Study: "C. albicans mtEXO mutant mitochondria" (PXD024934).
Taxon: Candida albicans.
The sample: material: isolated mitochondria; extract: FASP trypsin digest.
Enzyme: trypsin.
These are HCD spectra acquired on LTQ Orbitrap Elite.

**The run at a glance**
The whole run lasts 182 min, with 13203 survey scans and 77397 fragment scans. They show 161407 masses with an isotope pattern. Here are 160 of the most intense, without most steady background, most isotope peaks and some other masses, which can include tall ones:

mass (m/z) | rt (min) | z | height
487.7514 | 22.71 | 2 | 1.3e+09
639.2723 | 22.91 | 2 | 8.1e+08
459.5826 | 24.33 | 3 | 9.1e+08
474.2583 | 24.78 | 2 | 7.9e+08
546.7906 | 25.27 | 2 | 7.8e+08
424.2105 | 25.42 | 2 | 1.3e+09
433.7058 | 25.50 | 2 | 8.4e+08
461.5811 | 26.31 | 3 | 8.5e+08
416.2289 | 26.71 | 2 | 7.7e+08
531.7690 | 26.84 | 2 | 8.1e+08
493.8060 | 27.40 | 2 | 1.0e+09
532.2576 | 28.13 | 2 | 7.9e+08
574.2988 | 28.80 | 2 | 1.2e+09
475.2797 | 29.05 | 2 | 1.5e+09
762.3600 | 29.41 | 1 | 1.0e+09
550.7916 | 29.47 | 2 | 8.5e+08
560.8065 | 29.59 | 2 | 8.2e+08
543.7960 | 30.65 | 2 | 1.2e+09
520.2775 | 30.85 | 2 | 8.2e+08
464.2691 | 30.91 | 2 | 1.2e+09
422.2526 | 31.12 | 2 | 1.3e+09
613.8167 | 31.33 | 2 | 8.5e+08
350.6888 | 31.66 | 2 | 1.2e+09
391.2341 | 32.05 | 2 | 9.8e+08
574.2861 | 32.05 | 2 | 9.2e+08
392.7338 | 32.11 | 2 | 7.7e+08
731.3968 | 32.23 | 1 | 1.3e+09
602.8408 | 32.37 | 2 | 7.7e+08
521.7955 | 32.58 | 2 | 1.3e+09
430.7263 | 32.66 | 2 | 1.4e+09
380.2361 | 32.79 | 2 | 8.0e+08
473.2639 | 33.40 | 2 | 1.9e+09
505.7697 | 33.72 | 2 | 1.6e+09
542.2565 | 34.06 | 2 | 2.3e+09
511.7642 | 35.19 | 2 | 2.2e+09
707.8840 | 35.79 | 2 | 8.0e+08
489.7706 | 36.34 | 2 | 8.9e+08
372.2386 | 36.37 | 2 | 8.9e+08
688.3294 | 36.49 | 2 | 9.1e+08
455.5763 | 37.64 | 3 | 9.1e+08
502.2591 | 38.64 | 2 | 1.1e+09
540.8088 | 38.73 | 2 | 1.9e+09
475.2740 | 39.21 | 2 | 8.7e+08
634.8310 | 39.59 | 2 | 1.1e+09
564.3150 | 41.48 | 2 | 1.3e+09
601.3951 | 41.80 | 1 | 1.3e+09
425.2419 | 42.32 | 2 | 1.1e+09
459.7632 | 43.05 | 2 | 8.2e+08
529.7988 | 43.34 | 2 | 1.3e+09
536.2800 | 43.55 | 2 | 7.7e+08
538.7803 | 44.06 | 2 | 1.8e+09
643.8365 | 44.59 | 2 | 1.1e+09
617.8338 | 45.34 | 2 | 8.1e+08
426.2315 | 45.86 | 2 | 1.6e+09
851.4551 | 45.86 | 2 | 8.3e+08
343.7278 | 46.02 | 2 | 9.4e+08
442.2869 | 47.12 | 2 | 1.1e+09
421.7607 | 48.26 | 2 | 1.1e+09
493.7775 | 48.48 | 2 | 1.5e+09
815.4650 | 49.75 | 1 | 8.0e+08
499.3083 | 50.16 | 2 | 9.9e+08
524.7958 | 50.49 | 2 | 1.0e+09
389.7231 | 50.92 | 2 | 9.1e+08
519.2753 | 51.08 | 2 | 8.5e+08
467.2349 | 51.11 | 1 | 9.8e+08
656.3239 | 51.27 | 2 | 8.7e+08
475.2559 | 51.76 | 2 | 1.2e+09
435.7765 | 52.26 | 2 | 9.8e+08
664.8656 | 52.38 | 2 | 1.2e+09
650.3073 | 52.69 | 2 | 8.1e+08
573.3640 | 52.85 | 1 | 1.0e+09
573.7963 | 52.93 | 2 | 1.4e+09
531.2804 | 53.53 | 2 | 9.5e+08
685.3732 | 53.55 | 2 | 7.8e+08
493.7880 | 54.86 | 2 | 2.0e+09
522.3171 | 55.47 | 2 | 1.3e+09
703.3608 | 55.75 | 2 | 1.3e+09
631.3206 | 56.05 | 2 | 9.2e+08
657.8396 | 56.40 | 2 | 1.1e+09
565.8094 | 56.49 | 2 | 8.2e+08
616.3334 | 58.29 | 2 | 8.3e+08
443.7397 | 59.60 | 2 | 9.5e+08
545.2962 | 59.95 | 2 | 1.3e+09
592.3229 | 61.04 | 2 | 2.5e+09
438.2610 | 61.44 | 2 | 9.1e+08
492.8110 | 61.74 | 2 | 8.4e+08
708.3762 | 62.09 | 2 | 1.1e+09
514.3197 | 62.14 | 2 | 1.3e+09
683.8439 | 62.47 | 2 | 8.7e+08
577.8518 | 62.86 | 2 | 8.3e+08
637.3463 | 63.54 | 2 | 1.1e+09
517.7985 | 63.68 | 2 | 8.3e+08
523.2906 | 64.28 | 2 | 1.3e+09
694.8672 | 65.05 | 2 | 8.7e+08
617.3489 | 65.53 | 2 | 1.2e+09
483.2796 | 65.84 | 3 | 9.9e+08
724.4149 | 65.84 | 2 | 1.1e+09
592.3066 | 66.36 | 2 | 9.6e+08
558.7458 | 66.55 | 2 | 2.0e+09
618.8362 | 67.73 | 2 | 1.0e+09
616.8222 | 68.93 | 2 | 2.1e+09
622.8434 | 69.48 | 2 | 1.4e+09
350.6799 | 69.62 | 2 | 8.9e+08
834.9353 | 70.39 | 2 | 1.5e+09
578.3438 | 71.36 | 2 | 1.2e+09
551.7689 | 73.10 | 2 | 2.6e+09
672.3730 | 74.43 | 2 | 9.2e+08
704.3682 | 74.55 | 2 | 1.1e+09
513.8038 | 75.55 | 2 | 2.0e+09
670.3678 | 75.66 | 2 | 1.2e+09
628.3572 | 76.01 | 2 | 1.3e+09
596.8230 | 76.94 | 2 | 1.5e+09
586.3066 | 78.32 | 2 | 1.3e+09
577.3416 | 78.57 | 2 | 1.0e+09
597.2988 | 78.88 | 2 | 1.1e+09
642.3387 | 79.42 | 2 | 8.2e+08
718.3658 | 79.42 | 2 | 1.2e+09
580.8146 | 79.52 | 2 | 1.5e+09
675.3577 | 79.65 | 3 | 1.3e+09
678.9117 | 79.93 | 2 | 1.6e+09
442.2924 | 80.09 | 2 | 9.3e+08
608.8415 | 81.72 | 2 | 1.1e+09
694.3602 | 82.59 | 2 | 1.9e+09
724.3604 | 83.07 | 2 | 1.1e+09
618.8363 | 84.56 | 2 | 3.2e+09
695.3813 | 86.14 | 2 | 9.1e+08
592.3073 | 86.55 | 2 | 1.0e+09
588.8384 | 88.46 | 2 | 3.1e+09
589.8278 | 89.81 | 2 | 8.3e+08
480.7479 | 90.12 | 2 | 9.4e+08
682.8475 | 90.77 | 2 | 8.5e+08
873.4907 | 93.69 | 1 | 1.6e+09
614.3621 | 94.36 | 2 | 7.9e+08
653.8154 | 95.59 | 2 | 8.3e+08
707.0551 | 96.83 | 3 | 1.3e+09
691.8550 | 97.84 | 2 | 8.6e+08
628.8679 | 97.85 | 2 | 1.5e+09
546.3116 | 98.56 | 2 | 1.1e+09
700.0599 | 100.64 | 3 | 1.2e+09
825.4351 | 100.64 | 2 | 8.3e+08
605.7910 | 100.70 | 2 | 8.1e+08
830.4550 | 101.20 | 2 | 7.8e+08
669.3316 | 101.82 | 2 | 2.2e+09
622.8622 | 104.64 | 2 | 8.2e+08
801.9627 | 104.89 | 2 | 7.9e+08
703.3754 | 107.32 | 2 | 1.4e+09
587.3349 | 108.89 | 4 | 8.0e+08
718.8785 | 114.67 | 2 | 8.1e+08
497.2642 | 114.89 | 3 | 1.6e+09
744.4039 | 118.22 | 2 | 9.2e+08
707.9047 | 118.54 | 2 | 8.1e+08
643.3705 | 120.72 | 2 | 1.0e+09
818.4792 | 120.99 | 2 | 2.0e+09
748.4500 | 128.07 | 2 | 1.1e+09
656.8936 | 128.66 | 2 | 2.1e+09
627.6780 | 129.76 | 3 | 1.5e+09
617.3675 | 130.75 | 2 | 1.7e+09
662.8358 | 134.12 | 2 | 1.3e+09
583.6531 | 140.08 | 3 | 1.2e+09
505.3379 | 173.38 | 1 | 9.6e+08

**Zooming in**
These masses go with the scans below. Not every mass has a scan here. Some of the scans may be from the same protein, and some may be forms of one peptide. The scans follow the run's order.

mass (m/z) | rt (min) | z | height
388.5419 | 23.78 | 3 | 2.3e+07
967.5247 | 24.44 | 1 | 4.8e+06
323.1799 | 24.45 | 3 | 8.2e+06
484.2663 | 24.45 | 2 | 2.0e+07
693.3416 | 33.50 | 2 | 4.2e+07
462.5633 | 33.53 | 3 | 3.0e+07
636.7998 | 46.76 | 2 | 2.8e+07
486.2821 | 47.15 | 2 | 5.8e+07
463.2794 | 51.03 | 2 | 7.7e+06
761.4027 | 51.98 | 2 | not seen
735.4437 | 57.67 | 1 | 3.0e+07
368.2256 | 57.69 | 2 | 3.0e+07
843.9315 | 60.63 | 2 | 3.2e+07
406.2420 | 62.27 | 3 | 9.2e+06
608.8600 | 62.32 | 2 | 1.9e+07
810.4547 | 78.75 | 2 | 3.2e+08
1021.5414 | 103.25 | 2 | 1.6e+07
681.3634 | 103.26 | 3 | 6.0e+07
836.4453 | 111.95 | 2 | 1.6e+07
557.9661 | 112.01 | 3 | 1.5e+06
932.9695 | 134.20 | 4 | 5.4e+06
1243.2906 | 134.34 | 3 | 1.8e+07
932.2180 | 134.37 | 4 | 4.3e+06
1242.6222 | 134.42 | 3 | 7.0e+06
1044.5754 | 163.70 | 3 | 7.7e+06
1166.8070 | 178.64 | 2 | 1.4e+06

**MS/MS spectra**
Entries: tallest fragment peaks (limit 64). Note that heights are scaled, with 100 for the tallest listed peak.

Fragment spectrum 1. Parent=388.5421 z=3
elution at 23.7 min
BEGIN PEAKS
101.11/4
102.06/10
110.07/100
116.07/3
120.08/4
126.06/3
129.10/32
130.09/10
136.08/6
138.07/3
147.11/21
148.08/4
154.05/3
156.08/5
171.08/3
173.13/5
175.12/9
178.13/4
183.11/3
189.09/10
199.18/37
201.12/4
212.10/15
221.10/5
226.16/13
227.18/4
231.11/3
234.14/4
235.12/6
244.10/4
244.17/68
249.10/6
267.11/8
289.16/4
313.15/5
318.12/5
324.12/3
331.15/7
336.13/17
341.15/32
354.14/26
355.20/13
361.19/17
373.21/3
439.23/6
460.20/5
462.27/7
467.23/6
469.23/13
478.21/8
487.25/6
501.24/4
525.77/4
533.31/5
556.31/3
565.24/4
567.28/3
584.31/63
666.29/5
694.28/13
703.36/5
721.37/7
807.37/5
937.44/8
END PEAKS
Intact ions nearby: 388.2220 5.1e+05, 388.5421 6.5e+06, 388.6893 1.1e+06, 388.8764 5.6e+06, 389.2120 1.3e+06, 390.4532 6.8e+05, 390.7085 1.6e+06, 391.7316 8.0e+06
Possible peptides:
- IISEHPNEPK (prob. 0.99)
From: Type 2C protein phosphatase (PTC5, Q5A388)
Annotated peaks:
m/z 147.11: y1
m/z 244.17: y2
m/z 373.21: y3
m/z 487.25: y4
m/z 584.31: y5
m/z 721.37: y6
m/z 361.19: y6^2
m/z 937.44: y8
m/z 469.23: y8^2
m/z 313.15: y8^3
m/z 525.77: y9^2
m/z 227.18: b2
m/z 129.10: y1-H2O
m/z 130.09: y1-NH3
m/z 226.16: y2-H2O
m/z 355.20: y3-H2O
m/z 567.28: y5-NH3
m/z 703.36: y6-H2O
m/z 199.18: a2
m/z 173.13: IS-CO internal
m/z 183.11: IS-H2O internal
m/z 201.12: IS internal
m/z 212.10: PN internal
m/z 235.12: HP internal
m/z 244.10: NE internal
m/z 249.10: EH-H2O internal
m/z 267.11: EH internal
m/z 336.13: SEH-H2O internal
m/z 341.15: PNE internal
m/z 354.14: SEH internal
m/z 467.23: ISEH internal
m/z 478.21: EHPN internal
m/z 101.11: Imm-K
m/z 102.06: Imm-E
m/z 110.07: Imm-H

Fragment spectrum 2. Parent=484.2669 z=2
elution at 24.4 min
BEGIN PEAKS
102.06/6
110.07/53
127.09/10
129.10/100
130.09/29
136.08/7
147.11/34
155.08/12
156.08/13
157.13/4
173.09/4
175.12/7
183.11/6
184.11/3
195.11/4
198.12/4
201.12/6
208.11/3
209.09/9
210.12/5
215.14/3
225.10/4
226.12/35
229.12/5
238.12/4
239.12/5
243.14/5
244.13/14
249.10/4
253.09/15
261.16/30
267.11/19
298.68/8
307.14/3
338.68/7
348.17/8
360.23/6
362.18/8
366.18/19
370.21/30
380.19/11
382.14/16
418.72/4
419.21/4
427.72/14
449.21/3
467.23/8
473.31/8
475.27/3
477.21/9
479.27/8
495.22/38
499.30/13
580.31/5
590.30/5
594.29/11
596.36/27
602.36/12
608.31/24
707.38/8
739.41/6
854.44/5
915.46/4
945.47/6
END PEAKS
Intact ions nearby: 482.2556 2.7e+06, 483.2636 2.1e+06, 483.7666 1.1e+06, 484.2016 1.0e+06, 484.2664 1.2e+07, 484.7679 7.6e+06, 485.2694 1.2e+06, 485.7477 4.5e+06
Possible peptides:
- LDHELVNK (prob. 0.99)
From: Type 2C protein phosphatase (PTC5, Q5A388)
Annotated peaks:
m/z 147.11: y1
m/z 261.16: y2
m/z 360.23: y3
m/z 473.31: y4
m/z 602.36: y5
m/z 739.41: y6
m/z 370.21: y6^2
m/z 854.44: y7
m/z 427.72: y7^2
m/z 229.12: b2
m/z 366.18: b3
m/z 495.22: b4
m/z 608.31: b5
m/z 707.38: b6
m/z 129.10: y1-H2O
m/z 130.09: y1-NH3
m/z 244.13: y2-NH3
m/z 418.72: y7-H2O^2
m/z 419.21: y7-NH3^2
m/z 348.17: b3-H2O
m/z 477.21: b4-H2O
m/z 590.30: b5-H2O
m/z 201.12: a2
m/z 467.23: a4
m/z 580.31: a5
m/z 215.14: EL-CO internal
m/z 225.10: DH-CO internal
m/z 239.12: HE-CO internal
m/z 243.14: EL internal
m/z 249.10: HE-H2O internal
m/z 253.09: DH internal
m/z 267.11: HE internal
m/z 362.18: HEL-H2O internal
m/z 380.19: HEL internal
m/z 382.14: DHE internal
m/z 479.27: HELV internal
m/z 102.06: Imm-E
m/z 110.07: Imm-H

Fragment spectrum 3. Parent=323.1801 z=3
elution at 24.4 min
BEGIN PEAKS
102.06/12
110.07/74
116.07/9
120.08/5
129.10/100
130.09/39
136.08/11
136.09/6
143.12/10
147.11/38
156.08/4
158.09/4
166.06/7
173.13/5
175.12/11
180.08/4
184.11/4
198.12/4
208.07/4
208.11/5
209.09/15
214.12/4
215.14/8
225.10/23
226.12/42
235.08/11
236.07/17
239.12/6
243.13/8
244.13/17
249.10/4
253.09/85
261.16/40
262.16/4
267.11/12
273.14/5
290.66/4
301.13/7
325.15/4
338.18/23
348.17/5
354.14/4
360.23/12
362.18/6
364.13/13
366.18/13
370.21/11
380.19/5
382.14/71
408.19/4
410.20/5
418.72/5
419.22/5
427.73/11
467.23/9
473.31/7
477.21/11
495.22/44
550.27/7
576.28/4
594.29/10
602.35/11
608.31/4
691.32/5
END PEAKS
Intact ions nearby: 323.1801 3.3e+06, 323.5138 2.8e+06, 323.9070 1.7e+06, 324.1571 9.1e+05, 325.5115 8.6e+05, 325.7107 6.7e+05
Same neutral mass as scan 2, at another charge and at about the same time. Shared peaks include scan 2's b5, y1, y2, y3, y4, y5, y6^2 and y7^2.
Possible peptides:
- LDHELVNK (prob. 0.99)
From: Type 2C protein phosphatase (PTC5, Q5A388)
Annotated peaks:
m/z 147.11: y1
m/z 261.16: y2
m/z 360.23: y3
m/z 473.31: y4
m/z 602.35: y5
m/z 370.21: y6^2
m/z 427.73: y7^2
m/z 366.18: b3
m/z 495.22: b4
m/z 608.31: b5
m/z 129.10: y1-H2O
m/z 130.09: y1-NH3
m/z 244.13: y2-NH3
m/z 418.72: y7-H2O^2
m/z 348.17: b3-H2O
m/z 477.21: b4-H2O
m/z 338.18: a3
m/z 467.23: a4
m/z 362.18: HEL-H2O internal
m/z 364.13: DHE-H2O internal
m/z 380.19: HEL internal
m/z 382.14: DHE internal
m/z 102.06: Imm-E
m/z 110.07: Imm-H

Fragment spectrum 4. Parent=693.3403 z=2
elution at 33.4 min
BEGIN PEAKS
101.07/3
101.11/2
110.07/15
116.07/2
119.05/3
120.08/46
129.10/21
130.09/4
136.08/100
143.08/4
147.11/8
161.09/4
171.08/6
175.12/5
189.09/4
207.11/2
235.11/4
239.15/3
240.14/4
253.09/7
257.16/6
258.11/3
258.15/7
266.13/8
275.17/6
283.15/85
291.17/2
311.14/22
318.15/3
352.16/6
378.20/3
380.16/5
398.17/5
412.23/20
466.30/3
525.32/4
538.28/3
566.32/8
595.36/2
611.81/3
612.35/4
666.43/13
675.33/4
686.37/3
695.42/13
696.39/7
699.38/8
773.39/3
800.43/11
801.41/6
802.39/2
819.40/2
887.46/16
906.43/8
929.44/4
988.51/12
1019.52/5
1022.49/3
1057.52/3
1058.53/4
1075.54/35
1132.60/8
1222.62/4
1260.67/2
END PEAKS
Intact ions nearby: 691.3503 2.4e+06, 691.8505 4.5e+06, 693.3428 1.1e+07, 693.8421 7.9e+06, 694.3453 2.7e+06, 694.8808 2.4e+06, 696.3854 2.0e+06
Possible peptides:
- YFSTSTSSLHQK (prob. 0.99)
From: Type 2C protein phosphatase (PTC5, Q5A388)
Annotated peaks:
m/z 147.11: y1
m/z 275.17: y2
m/z 412.23: y3
m/z 525.32: y4
m/z 612.35: y5
m/z 699.38: y6
m/z 800.43: y7
m/z 887.46: y8
m/z 988.51: y9
m/z 1075.54: y10
m/z 538.28: y10^2
m/z 1222.62: y11
m/z 611.81: y11^2
m/z 311.14: b2
m/z 398.17: b3
m/z 129.10: y1-H2O
m/z 130.09: y1-NH3
m/z 257.16: y2-H2O
m/z 258.15: y2-NH3
m/z 1057.52: y10-H2O
m/z 1058.53: y10-NH3
m/z 380.16: b3-H2O
m/z 283.15: a2
m/z 161.09: ST-CO internal
m/z 171.08: ST-H2O internal
m/z 189.09: ST internal
m/z 207.11: FS-CO internal
m/z 235.11: FS internal
m/z 266.13: HQ internal
m/z 101.07: Imm-Q
m/z 101.11: Imm-K
m/z 110.07: Imm-H
m/z 120.08: Imm-F
m/z 136.08: Imm-Y

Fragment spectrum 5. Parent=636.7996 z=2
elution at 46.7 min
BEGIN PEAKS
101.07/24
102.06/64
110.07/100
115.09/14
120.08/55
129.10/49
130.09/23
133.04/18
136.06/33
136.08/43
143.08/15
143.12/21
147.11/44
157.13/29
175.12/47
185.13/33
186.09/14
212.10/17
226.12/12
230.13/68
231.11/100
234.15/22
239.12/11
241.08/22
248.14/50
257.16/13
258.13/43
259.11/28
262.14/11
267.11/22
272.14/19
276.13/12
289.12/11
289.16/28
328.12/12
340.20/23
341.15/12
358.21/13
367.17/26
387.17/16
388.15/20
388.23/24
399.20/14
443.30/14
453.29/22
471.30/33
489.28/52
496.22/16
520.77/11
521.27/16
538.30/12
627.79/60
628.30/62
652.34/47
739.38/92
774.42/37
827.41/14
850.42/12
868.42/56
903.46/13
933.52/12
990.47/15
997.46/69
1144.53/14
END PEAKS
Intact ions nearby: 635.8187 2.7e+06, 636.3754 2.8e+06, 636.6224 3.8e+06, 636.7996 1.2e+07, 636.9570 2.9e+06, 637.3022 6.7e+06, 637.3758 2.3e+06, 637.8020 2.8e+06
Possible peptides:
- QFEESYTVNR (prob. 0.99)
From: Type 2C protein phosphatase (PTC5, Q5A388)
Annotated peaks:
m/z 175.12: y1
m/z 289.16: y2
m/z 388.23: y3
m/z 489.28: y4
m/z 652.34: y5
m/z 739.38: y6
m/z 868.42: y7
m/z 997.46: y8
m/z 1144.53: y9
m/z 276.13: b2
m/z 272.14: y2-NH3
m/z 850.42: y7-H2O
m/z 258.13: b2-H2O
m/z 259.11: b2-NH3
m/z 387.17: b3-H2O
m/z 388.15: b3-NH3
m/z 101.07: a1
m/z 248.14: a2
m/z 627.79: prec-H2O^2
m/z 102.06: Imm-E
m/z 120.08: Imm-F
m/z 136.08: Imm-Y
m/z 628.30: prec-H2O^2 iso1

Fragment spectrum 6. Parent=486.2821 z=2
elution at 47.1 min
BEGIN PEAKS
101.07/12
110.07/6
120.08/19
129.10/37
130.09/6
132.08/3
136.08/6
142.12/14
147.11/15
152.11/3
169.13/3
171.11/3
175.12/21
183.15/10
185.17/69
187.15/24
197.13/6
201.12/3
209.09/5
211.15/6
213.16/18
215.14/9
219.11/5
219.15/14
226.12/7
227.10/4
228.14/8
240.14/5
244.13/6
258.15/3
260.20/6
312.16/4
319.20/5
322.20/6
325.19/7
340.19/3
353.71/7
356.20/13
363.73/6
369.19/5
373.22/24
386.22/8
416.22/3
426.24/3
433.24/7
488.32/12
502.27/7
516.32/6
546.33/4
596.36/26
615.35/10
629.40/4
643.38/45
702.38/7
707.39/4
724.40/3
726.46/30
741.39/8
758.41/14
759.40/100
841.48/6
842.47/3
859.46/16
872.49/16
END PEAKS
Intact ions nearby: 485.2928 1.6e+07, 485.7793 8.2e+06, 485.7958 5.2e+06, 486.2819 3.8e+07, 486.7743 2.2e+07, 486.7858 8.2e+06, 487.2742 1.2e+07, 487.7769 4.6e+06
Possible peptides:
- VLGSLEPTR (prob. 0.99)
From: Type 2C protein phosphatase (PTC5, Q5A388)
Annotated peaks:
m/z 175.12: y1
m/z 373.22: y3
m/z 502.27: y4
m/z 615.35: y5
m/z 702.38: y6
m/z 759.40: y7
m/z 872.49: y8
m/z 213.16: b2
m/z 356.20: y3-NH3
m/z 741.39: y7-H2O
m/z 185.17: a2
m/z 240.14: LGS-H2O internal
m/z 258.15: LGS internal
m/z 340.19: LEP internal
Likely also present: ITDPLNTAK, 2+, precursor 486.77. Ions: y1 147.11, b2 215.14, y3 319.20, y4 433.24, y5 546.33, y6 643.38, y7 758.41, y8 859.46

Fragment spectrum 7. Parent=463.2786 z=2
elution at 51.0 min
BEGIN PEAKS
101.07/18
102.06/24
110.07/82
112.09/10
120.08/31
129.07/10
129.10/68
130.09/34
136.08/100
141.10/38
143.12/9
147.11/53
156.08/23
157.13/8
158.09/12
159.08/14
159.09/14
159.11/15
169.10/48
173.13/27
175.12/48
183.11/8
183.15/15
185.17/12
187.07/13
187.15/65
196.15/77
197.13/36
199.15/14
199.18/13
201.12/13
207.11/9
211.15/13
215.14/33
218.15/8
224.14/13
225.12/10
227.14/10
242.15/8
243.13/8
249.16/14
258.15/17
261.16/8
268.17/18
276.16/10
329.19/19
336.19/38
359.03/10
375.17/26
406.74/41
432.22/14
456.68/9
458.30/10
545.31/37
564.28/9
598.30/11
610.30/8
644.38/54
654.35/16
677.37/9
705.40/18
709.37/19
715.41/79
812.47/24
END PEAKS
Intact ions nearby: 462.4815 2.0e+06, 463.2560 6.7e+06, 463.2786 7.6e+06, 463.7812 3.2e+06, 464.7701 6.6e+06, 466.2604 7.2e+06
Possible peptides:
- LPAVIQER (prob. 0.99)
From: Type 2C protein phosphatase (PTC5, Q5A388)
Annotated peaks:
m/z 175.12: y1
m/z 432.22: y3
m/z 545.31: y4
m/z 644.38: y5
m/z 715.41: y6
m/z 812.47: y7
m/z 406.74: y7^2
m/z 211.15: b2
m/z 158.09: y1-NH3
m/z 183.15: a2
m/z 268.17: PAV internal
m/z 101.07: Imm-Q
m/z 102.06: Imm-E
m/z 112.09: Imm-R-NH3

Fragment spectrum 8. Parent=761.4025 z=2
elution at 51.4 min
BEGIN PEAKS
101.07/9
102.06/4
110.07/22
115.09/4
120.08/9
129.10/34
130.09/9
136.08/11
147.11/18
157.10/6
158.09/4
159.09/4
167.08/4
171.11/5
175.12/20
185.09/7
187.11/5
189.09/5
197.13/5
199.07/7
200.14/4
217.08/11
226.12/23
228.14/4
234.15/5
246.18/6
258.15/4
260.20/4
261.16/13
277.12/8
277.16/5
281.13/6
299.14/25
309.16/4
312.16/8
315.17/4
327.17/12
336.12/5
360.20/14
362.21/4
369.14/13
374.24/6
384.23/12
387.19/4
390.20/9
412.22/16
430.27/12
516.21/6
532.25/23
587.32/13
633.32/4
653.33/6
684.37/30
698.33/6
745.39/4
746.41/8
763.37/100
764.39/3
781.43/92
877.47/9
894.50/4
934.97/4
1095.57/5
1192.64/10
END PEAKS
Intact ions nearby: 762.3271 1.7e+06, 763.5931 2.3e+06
Possible peptides:
- DTLPSNLPPPQQSK (prob. 0.99)
From: Type 2C protein phosphatase (PTC5, Q5A388)
Annotated peaks:
m/z 147.11: y1
m/z 234.15: y2
m/z 362.21: y3
m/z 587.32: y5
m/z 684.37: y6
m/z 781.43: y7
m/z 894.50: y8
m/z 1192.64: y11
m/z 217.08: b2
m/z 129.10: y1-H2O
m/z 130.09: y1-NH3
m/z 764.39: y7-NH3
m/z 199.07: b2-H2O
m/z 312.16: b3-H2O
m/z 189.09: a2
m/z 281.13: PSN-H2O internal
m/z 299.14: PSN internal
m/z 315.17: SNL internal
m/z 412.22: LPSN internal
m/z 101.07: Imm-Q

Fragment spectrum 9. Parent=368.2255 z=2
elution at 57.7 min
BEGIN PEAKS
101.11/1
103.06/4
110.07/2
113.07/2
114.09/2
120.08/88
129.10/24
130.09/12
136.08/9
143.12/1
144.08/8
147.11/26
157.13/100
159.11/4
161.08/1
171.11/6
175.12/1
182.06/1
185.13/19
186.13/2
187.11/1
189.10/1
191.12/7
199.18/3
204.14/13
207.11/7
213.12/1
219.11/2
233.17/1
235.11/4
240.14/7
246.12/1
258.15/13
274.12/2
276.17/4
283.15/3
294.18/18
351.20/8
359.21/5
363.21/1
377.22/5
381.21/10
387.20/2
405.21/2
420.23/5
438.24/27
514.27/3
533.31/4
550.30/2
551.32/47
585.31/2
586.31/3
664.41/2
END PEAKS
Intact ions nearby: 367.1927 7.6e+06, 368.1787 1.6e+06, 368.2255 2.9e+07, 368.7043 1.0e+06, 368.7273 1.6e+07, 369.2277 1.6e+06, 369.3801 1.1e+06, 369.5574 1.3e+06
Possible peptides:
- AILGSFK (prob. 0.99)
From: Type 2C protein phosphatase (PTC5, Q5A388)
Annotated peaks:
m/z 147.11: y1
m/z 294.18: y2
m/z 381.21: y3
m/z 438.24: y4
m/z 551.32: y5
m/z 664.41: y6
m/z 185.13: b2
m/z 129.10: y1-H2O
m/z 130.09: y1-NH3
m/z 276.17: y2-H2O
m/z 363.21: y3-H2O
m/z 420.23: y4-H2O
m/z 533.31: y5-H2O
m/z 157.13: a2
m/z 143.12: LG-CO internal
m/z 171.11: LG internal
m/z 207.11: SF-CO internal
m/z 235.11: SF internal
m/z 240.14: LGS-H2O internal
m/z 258.15: LGS internal
m/z 405.21: LGSF internal
m/z 101.11: Imm-K
m/z 120.08: Imm-F

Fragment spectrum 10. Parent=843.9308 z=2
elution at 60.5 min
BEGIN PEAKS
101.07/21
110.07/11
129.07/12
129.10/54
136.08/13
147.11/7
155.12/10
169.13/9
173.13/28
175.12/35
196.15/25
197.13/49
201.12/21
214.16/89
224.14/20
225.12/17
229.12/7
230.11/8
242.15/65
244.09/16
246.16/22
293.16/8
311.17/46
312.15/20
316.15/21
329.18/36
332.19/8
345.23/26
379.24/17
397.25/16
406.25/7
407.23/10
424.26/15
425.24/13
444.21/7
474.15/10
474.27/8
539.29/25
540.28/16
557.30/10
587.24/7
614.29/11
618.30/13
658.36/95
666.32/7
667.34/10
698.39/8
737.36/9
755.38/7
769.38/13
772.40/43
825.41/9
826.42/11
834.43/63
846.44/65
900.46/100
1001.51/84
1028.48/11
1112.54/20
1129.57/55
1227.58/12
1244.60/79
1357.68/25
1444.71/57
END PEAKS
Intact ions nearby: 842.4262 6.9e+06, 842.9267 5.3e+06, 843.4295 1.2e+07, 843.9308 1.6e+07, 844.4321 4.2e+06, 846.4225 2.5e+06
Possible peptides:
- QLSIDQTGANPSEVAR via the M+1 peak (prob. 0.99)
From: Type 2C protein phosphatase (PTC5, Q5A388)
Annotated peaks:
m/z 175.12: y1
m/z 246.16: y2
m/z 345.23: y3
m/z 474.27: y4
m/z 658.36: y6
m/z 772.40: y7
m/z 900.46: y9
m/z 1001.51: y10
m/z 1129.57: y11
m/z 1244.60: y12
m/z 1357.68: y13
m/z 1444.71: y14
m/z 242.15: b2
m/z 329.18: b3
m/z 557.30: b5
m/z 755.38: y7-NH3
m/z 826.42: y8-NH3
m/z 1112.54: y11-NH3
m/z 1227.58: y12-NH3
m/z 614.29: y12-NH3^2
m/z 224.14: b2-H2O
m/z 225.12: b2-NH3
m/z 311.17: b3-H2O
m/z 424.26: b4-H2O
m/z 425.24: b4-NH3
m/z 539.29: b5-H2O
m/z 667.34: b6-H2O
m/z 769.38: b7-NH3
m/z 825.41: b8-H2O
m/z 101.07: a1
m/z 214.16: a2
m/z 834.43: prec-H2O^2
m/z 129.07: GA internal
m/z 173.13: LS-CO internal
m/z 201.12: LS internal
m/z 230.11: QT internal
m/z 244.09: DQ internal
m/z 316.15: SID internal
m/z 444.21: SIDQ internal

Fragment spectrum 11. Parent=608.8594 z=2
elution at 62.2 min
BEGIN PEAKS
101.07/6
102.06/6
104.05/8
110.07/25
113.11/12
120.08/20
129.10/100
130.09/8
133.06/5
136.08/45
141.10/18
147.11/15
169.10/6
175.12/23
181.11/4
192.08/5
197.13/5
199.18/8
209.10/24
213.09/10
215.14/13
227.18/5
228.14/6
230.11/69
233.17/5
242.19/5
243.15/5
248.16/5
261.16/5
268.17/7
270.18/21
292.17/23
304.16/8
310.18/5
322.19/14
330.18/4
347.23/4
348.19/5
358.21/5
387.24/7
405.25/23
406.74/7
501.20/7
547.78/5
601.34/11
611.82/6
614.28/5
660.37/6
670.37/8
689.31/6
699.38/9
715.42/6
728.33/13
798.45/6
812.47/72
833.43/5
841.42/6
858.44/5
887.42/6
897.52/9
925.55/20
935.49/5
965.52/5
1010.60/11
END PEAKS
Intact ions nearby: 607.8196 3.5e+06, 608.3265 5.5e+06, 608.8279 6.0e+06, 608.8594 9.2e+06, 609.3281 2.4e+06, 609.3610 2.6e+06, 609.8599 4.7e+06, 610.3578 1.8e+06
Compared with scan 7, the neutral mass is about 291.16 Da heavier. The peaks in common include scan 7's y1, y6, y7 and y7^2.
Possible peptides:
- YKLPAVIQER (prob. 0.98)
From: Type 2C protein phosphatase (PTC5, Q5A388)
Annotated peaks:
m/z 175.12: y1
m/z 304.16: y2
m/z 715.42: y6
m/z 358.21: y6^2
m/z 812.47: y7
m/z 406.74: y7^2
m/z 925.55: y8
m/z 292.17: b2
m/z 405.25: b3
m/z 387.24: b3-H2O
m/z 268.17: PAV internal
m/z 101.07: Imm-Q
m/z 102.06: Imm-E
m/z 136.08: Imm-Y

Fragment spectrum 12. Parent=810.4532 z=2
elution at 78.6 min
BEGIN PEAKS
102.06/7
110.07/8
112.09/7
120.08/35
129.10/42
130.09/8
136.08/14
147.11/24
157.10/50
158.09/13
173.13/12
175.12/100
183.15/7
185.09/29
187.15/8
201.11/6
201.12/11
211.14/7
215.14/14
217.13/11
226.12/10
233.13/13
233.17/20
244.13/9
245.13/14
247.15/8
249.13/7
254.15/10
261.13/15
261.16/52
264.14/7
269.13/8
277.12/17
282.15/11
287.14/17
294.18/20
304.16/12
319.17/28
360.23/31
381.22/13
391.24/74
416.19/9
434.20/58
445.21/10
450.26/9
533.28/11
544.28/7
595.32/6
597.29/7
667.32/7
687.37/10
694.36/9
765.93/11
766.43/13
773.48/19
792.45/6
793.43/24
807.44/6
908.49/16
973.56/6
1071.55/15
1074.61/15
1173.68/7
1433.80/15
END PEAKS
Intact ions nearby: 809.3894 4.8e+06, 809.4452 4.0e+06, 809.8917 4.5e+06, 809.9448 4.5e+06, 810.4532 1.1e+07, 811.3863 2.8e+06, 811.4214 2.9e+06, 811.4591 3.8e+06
Possible peptides:
- SPPYVTAEPIITTTK via the M+2 peak (prob. 0.90)
From: Type 2C protein phosphatase (PTC5, Q5A388)
Annotated peaks:
m/z 147.11: y1
m/z 450.26: y4
m/z 773.48: y7
m/z 973.56: y9
m/z 1074.61: y10
m/z 1173.68: y11
m/z 1433.80: y13
m/z 765.93: y14^2
m/z 185.09: b2
m/z 282.15: b3
m/z 445.21: b4
m/z 544.28: b5
m/z 129.10: y1-H2O
m/z 130.09: y1-NH3
m/z 264.14: b3-H2O
m/z 157.10: a2
m/z 254.15: a3
m/z 102.06: Imm-E
m/z 136.08: Imm-Y
m/z 766.43: y14^2 iso1

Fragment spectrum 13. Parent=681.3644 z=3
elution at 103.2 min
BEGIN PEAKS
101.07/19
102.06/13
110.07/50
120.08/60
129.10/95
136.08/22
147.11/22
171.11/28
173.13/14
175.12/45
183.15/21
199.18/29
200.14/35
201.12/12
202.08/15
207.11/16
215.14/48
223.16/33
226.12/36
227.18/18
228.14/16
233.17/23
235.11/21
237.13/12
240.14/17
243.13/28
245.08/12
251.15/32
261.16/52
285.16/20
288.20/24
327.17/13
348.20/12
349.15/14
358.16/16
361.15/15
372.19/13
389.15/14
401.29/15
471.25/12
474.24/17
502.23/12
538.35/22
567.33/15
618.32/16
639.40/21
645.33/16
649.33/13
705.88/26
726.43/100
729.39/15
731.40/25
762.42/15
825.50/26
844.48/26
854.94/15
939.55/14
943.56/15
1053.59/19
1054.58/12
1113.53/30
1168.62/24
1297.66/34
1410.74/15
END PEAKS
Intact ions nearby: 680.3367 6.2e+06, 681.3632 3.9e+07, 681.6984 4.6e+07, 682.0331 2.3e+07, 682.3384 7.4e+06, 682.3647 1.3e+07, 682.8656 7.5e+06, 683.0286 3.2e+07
Possible peptides:
- LGNSFLLEDNNVSTHLIR (prob. 0.99)
From: Type 2C protein phosphatase (PTC5, Q5A388)
Annotated peaks:
m/z 175.12: y1
m/z 288.20: y2
m/z 401.29: y3
m/z 538.35: y4
m/z 639.40: y5
m/z 726.43: y6
m/z 825.50: y7
m/z 939.55: y8
m/z 1053.59: y9
m/z 1168.62: y10
m/z 1297.66: y11
m/z 649.33: y11^2
m/z 1410.74: y12
m/z 705.88: y12^2
m/z 762.42: y13^2
m/z 171.11: b2
m/z 285.16: b3
m/z 372.19: b4
m/z 502.23: b5-NH3
m/z 199.18: LL-CO internal
m/z 202.08: NS internal
m/z 207.11: SF-CO internal
m/z 215.14: LE-CO internal
m/z 223.16: HL-CO internal
m/z 227.18: LL internal
m/z 235.11: SF internal
m/z 243.13: LE internal
m/z 245.08: ED internal
m/z 251.15: HL internal
m/z 348.20: SFL internal
m/z 349.15: NSF internal
m/z 358.16: LED internal
m/z 471.25: LLED internal
m/z 102.06: Imm-E
m/z 110.07: Imm-H
m/z 120.08: Imm-F

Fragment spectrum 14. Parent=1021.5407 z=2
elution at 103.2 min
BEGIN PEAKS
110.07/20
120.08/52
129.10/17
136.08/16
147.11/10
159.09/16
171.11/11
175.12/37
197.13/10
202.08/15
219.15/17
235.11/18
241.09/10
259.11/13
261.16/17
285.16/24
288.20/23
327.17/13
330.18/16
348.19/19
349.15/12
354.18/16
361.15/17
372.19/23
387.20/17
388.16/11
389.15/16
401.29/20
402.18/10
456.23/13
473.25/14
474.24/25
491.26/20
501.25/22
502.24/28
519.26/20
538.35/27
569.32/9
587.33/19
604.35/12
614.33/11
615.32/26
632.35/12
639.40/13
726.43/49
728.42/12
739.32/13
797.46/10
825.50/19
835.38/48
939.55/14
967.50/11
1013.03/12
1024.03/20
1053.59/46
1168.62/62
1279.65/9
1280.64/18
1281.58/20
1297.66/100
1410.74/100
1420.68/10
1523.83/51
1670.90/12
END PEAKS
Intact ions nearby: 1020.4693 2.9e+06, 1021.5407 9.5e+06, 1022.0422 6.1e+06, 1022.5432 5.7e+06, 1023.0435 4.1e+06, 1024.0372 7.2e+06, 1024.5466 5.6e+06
The same neutral mass as scan 13, in a different charge state and at about the same time. The peaks in common include scan 13's y5, y6, y7, y8, y9, y10, y11 and y12.
Possible peptides:
- LGNSFLLEDNNVSTHLIR (prob. 0.99)
From: Type 2C protein phosphatase (PTC5, Q5A388)
Annotated peaks:
m/z 175.12: y1
m/z 288.20: y2
m/z 401.29: y3
m/z 538.35: y4
m/z 639.40: y5
m/z 726.43: y6
m/z 825.50: y7
m/z 939.55: y8
m/z 1053.59: y9
m/z 1168.62: y10
m/z 1297.66: y11
m/z 1410.74: y12
m/z 1523.83: y13
m/z 1670.90: y14
m/z 171.11: b2
m/z 285.16: b3
m/z 372.19: b4
m/z 519.26: b5
m/z 632.35: b6
m/z 1279.65: y11-H2O
m/z 1280.64: y11-NH3
m/z 354.18: b4-H2O
m/z 501.25: b5-H2O
m/z 502.24: b5-NH3
m/z 614.33: b6-H2O
m/z 615.32: b6-NH3
m/z 491.26: a5
m/z 604.35: a6
m/z 1013.03: prec-NH3^2
m/z 202.08: NS internal
m/z 235.11: SF internal
m/z 241.09: GNS-H2O internal
m/z 259.11: GNS internal
m/z 261.16: FL internal
m/z 330.18: SFL-H2O internal
m/z 348.19: SFL internal
m/z 349.15: NSF internal
m/z 110.07: Imm-H
m/z 120.08: Imm-F

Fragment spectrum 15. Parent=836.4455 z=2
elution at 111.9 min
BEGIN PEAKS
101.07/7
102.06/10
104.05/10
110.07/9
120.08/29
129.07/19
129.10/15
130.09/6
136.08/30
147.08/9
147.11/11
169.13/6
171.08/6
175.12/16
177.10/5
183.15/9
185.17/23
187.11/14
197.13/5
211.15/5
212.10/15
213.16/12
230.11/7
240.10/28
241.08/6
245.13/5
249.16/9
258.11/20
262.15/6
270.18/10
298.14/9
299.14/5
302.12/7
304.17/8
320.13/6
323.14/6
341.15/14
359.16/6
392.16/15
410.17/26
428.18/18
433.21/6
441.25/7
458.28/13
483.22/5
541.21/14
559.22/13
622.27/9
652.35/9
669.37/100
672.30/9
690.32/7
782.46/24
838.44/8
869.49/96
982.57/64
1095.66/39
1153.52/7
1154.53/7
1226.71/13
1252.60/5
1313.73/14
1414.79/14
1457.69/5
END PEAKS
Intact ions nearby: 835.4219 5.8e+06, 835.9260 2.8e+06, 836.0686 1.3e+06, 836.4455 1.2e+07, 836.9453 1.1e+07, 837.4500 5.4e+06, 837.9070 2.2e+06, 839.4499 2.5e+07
Possible peptides:
- EQTSMLISIPNPVSR (prob. 0.99)
From: Type 2C protein phosphatase (PTC5, Q5A388)
Annotated peaks:
m/z 175.12: y1
m/z 262.15: y2
m/z 458.28: y4
m/z 669.37: y6
m/z 782.46: y7
m/z 869.49: y8
m/z 982.57: y9
m/z 1095.66: y10
m/z 1226.71: y11
m/z 1313.73: y12
m/z 1414.79: y13
m/z 258.11: b2
m/z 359.16: b3
m/z 690.32: b6
m/z 441.25: y4-NH3
m/z 652.35: y6-NH3
m/z 240.10: b2-H2O
m/z 241.08: b2-NH3
m/z 341.15: b3-H2O
m/z 428.18: b4-H2O
m/z 559.22: b5-H2O
m/z 672.30: b6-H2O
m/z 102.06: a1
m/z 230.11: a2
m/z 169.13: PV-CO internal
m/z 183.15: IP-CO internal
m/z 187.11: VS internal
m/z 197.13: PV internal
m/z 211.15: IP internal
m/z 212.10: PN internal
m/z 302.12: TSM-H2O internal
m/z 320.13: TSM internal
m/z 101.07: Imm-Q
m/z 104.05: Imm-M

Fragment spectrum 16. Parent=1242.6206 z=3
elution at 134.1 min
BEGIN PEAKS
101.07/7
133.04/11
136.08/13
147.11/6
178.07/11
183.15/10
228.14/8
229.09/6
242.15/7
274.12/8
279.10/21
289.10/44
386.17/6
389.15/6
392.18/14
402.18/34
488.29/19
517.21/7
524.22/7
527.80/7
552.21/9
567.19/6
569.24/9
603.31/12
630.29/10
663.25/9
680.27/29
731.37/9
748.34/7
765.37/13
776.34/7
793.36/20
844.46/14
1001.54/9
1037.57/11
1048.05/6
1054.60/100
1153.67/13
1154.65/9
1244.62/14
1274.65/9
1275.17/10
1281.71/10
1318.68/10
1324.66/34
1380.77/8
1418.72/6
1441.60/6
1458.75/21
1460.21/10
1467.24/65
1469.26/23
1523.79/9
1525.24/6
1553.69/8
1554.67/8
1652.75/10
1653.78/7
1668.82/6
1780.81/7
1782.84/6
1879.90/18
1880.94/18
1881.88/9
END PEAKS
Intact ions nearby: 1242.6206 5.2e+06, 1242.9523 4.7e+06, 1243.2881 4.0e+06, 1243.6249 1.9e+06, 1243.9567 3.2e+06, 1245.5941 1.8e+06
Possible peptides:
- YDIC(+57.02)QLPSNSPIEDDRAEEIVQVPILQDNNIK (prob. 0.99)
From: Type 2C protein phosphatase (PTC5, Q5A388)
Annotated peaks:
m/z 147.11: y1
m/z 488.29: y4
m/z 603.31: y5
m/z 731.37: y6
m/z 844.46: y7
m/z 1054.60: y9
m/z 527.80: y9^2
m/z 1153.67: y10
m/z 1281.71: y11
m/z 1380.77: y12
m/z 1274.65: y22^2
m/z 1418.72: y25^2
m/z 1467.24: y26^2
m/z 1523.79: y27^2
m/z 279.10: b2
m/z 392.18: b3
m/z 552.21: b4
m/z 680.27: b5
m/z 793.36: b6
m/z 1037.57: y9-NH3
m/z 1458.75: y26-NH3^2
m/z 663.25: b5-NH3
m/z 776.34: b6-NH3
m/z 524.22: a4
m/z 228.14: VQ internal
m/z 229.09: NN internal
m/z 242.15: QL internal
m/z 274.12: IC(+57.02) internal
m/z 289.10: C(+57.02)Q internal
m/z 386.17: PSNS internal
m/z 389.15: DIC(+57.02) internal
m/z 402.18: IC(+57.02)Q internal
m/z 517.21: DIC(+57.02)Q internal
m/z 101.07: Imm-Q
m/z 133.04: Imm-C(cam)
m/z 136.08: Imm-Y

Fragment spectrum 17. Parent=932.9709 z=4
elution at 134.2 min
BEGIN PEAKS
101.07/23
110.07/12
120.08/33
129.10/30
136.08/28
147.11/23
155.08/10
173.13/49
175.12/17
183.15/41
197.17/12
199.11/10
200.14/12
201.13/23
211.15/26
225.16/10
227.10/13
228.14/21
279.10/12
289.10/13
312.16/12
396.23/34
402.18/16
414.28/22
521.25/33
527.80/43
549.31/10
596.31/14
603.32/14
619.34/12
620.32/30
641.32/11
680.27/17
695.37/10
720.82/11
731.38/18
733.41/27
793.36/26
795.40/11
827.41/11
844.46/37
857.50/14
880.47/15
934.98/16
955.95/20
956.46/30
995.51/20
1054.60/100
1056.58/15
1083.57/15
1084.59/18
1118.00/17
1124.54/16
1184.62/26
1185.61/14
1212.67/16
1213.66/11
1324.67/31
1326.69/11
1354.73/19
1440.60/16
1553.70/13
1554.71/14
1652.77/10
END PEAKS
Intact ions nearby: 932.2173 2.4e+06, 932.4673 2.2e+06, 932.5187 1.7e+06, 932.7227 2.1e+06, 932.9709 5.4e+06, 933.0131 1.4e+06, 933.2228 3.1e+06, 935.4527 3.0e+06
Possible peptides:
- YDIC(+57.02)QLPSNSPIEDDRAEEIVQVPILQDNNIK via the M+3 peak (prob. 0.85)
- another sequence or form (prob. 0.15)
From: Type 2C protein phosphatase (PTC5, Q5A388)
Annotated peaks:
m/z 147.11: y1
m/z 603.32: y5
m/z 731.38: y6
m/z 844.46: y7
m/z 1054.60: y9
m/z 527.80: y9^2
m/z 279.10: b2
m/z 680.27: b5
m/z 793.36: b6
m/z 129.10: y1-H2O
m/z 402.18: IC(+57.02)Q internal
m/z 596.31: PSNSPI internal
m/z 101.07: Imm-Q
m/z 136.08: Imm-Y

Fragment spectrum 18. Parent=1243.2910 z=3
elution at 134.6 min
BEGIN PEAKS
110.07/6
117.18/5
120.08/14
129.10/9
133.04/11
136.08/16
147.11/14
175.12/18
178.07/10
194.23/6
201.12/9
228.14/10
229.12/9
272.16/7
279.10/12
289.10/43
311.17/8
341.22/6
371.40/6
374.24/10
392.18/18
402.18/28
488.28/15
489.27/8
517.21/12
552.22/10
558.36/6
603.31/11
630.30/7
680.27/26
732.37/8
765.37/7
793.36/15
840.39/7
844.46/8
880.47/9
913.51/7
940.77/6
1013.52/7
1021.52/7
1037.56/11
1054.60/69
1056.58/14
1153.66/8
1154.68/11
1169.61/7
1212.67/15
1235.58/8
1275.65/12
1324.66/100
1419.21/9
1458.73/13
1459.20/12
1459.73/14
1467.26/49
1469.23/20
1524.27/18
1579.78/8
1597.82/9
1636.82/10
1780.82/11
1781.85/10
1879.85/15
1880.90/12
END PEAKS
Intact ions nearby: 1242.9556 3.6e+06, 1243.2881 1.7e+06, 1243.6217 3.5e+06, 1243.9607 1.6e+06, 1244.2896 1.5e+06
Possible peptides:
- YDIC(+57.02)QLPSNSPIEDDRAEEIVQVPILQDNNIK via the M+2 peak (prob. 0.90)
From: Type 2C protein phosphatase (PTC5, Q5A388)
Annotated peaks:
m/z 147.11: y1
m/z 374.24: y3
m/z 488.28: y4
m/z 603.31: y5
m/z 844.46: y7
m/z 1054.60: y9
m/z 1153.66: y10
m/z 1169.61: y20^2
m/z 1467.26: y26^2
m/z 279.10: b2
m/z 392.18: b3
m/z 552.22: b4
m/z 680.27: b5
m/z 793.36: b6
m/z 129.10: y1-H2O
m/z 1037.56: y9-NH3
m/z 1458.73: y26-NH3^2
m/z 1781.85: b31-NH3^2
m/z 765.37: a6
m/z 341.22: IVQ internal
m/z 402.18: IC(+57.02)Q internal
m/z 517.21: DIC(+57.02)Q internal
m/z 133.04: Imm-C(cam)
m/z 136.08: Imm-Y

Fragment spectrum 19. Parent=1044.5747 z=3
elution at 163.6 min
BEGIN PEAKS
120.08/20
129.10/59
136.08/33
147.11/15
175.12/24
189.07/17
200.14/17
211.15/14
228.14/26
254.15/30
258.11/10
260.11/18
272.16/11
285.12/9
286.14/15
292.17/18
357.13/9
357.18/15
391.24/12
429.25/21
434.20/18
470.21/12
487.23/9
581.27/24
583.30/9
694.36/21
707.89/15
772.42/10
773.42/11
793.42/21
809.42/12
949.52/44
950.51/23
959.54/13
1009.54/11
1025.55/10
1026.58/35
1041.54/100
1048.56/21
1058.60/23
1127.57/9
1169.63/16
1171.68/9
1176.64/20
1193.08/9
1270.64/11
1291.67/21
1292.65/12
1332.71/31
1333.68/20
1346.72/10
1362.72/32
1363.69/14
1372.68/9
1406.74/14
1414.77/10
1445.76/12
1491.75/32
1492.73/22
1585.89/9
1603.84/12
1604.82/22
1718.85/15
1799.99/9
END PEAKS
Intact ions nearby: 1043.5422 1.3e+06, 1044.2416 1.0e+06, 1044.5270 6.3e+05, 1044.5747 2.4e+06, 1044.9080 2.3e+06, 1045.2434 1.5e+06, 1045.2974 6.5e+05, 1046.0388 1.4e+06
Possible peptides:
- LRDQLIGYVINELGTIYKPVQGEENLR via the M+1 peak (prob. 0.90)
From: Type 2C protein phosphatase (PTC5, Q5A388)
Annotated peaks:
m/z 175.12: y1
m/z 1041.54: y9
m/z 1169.63: y10
m/z 1332.71: y11
m/z 1445.76: y12
m/z 1603.84: y14
m/z 959.54: b8
m/z 1058.60: b9
m/z 1171.68: b10
m/z 1414.77: b12
m/z 707.89: b12^2
m/z 793.42: y14-H2O^2
m/z 254.15: LGT-H2O internal
m/z 272.16: LGT internal
m/z 136.08: Imm-Y

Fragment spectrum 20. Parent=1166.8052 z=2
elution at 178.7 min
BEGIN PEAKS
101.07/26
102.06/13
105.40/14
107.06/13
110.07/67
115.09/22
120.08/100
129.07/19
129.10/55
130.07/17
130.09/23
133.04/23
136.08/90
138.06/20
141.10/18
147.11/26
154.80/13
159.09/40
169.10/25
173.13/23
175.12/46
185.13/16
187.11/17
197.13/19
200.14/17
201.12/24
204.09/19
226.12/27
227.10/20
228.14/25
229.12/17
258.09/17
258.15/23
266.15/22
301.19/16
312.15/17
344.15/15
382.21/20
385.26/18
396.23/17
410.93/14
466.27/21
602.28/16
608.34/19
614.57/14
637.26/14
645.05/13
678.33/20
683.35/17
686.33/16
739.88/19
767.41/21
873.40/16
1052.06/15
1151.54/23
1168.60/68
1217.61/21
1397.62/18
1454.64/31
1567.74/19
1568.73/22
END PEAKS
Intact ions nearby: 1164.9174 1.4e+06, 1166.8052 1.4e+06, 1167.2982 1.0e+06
Possible peptides: unidentified

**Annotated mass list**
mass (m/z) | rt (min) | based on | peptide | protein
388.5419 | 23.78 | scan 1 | IISEHPNEPK | PTC5
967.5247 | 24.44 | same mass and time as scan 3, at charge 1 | LDHELVNK | PTC5
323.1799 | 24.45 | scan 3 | LDHELVNK | PTC5
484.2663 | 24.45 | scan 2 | LDHELVNK | PTC5
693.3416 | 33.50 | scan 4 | YFSTSTSSLHQK | PTC5
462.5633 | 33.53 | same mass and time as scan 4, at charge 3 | YFSTSTSSLHQK | PTC5
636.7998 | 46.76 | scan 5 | QFEESYTVNR | PTC5
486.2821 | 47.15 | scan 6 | VLGSLEPTR | PTC5
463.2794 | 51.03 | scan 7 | LPAVIQER | PTC5
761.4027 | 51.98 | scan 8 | DTLPSNLPPPQQSK | PTC5
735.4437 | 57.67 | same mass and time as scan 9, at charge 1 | AILGSFK | PTC5
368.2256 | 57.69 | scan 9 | AILGSFK | PTC5
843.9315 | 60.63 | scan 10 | QLSIDQTGANPSEVAR via the M+1 peak | PTC5
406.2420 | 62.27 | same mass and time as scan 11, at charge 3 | YKLPAVIQER | PTC5
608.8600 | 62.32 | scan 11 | YKLPAVIQER | PTC5
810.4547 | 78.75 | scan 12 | SPPYVTAEPIITTTK via the M+2 peak | PTC5
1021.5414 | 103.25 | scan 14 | LGNSFLLEDNNVSTHLIR | PTC5
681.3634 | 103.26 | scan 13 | LGNSFLLEDNNVSTHLIR | PTC5
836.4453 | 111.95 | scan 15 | EQTSMLISIPNPVSR | PTC5
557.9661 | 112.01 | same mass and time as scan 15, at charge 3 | EQTSMLISIPNPVSR | PTC5
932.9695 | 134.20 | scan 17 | YDIC(+57.02)QLPSNSPIEDDRAEEIVQVPILQDNNIK via the M+3 peak | PTC5
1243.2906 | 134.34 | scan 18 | YDIC(+57.02)QLPSNSPIEDDRAEEIVQVPILQDNNIK via the M+2 peak | PTC5
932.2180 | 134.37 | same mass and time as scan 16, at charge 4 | YDIC(+57.02)QLPSNSPIEDDRAEEIVQVPILQDNNIK | PTC5
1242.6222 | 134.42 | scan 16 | YDIC(+57.02)QLPSNSPIEDDRAEEIVQVPILQDNNIK | PTC5
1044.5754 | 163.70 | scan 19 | LRDQLIGYVINELGTIYKPVQGEENLR via the M+1 peak | PTC5
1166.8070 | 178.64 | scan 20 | unknown | -

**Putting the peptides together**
- Scans 1, 2, 3, 4, 5, 6, 7, 8, 9, 10, 11, 12, 13, 14, 15, 16, 17, 18 and 19: 15 peptides of Type 2C protein phosphatase (PTC5, Q5A388). These scans cover residues 89-102, 112-123, 149-158, 165-196, 219-245, 264-271, 320-326, 334-359, 366-374, 381-390, 406-420, 495-512 and 522-536 of its 580 residues.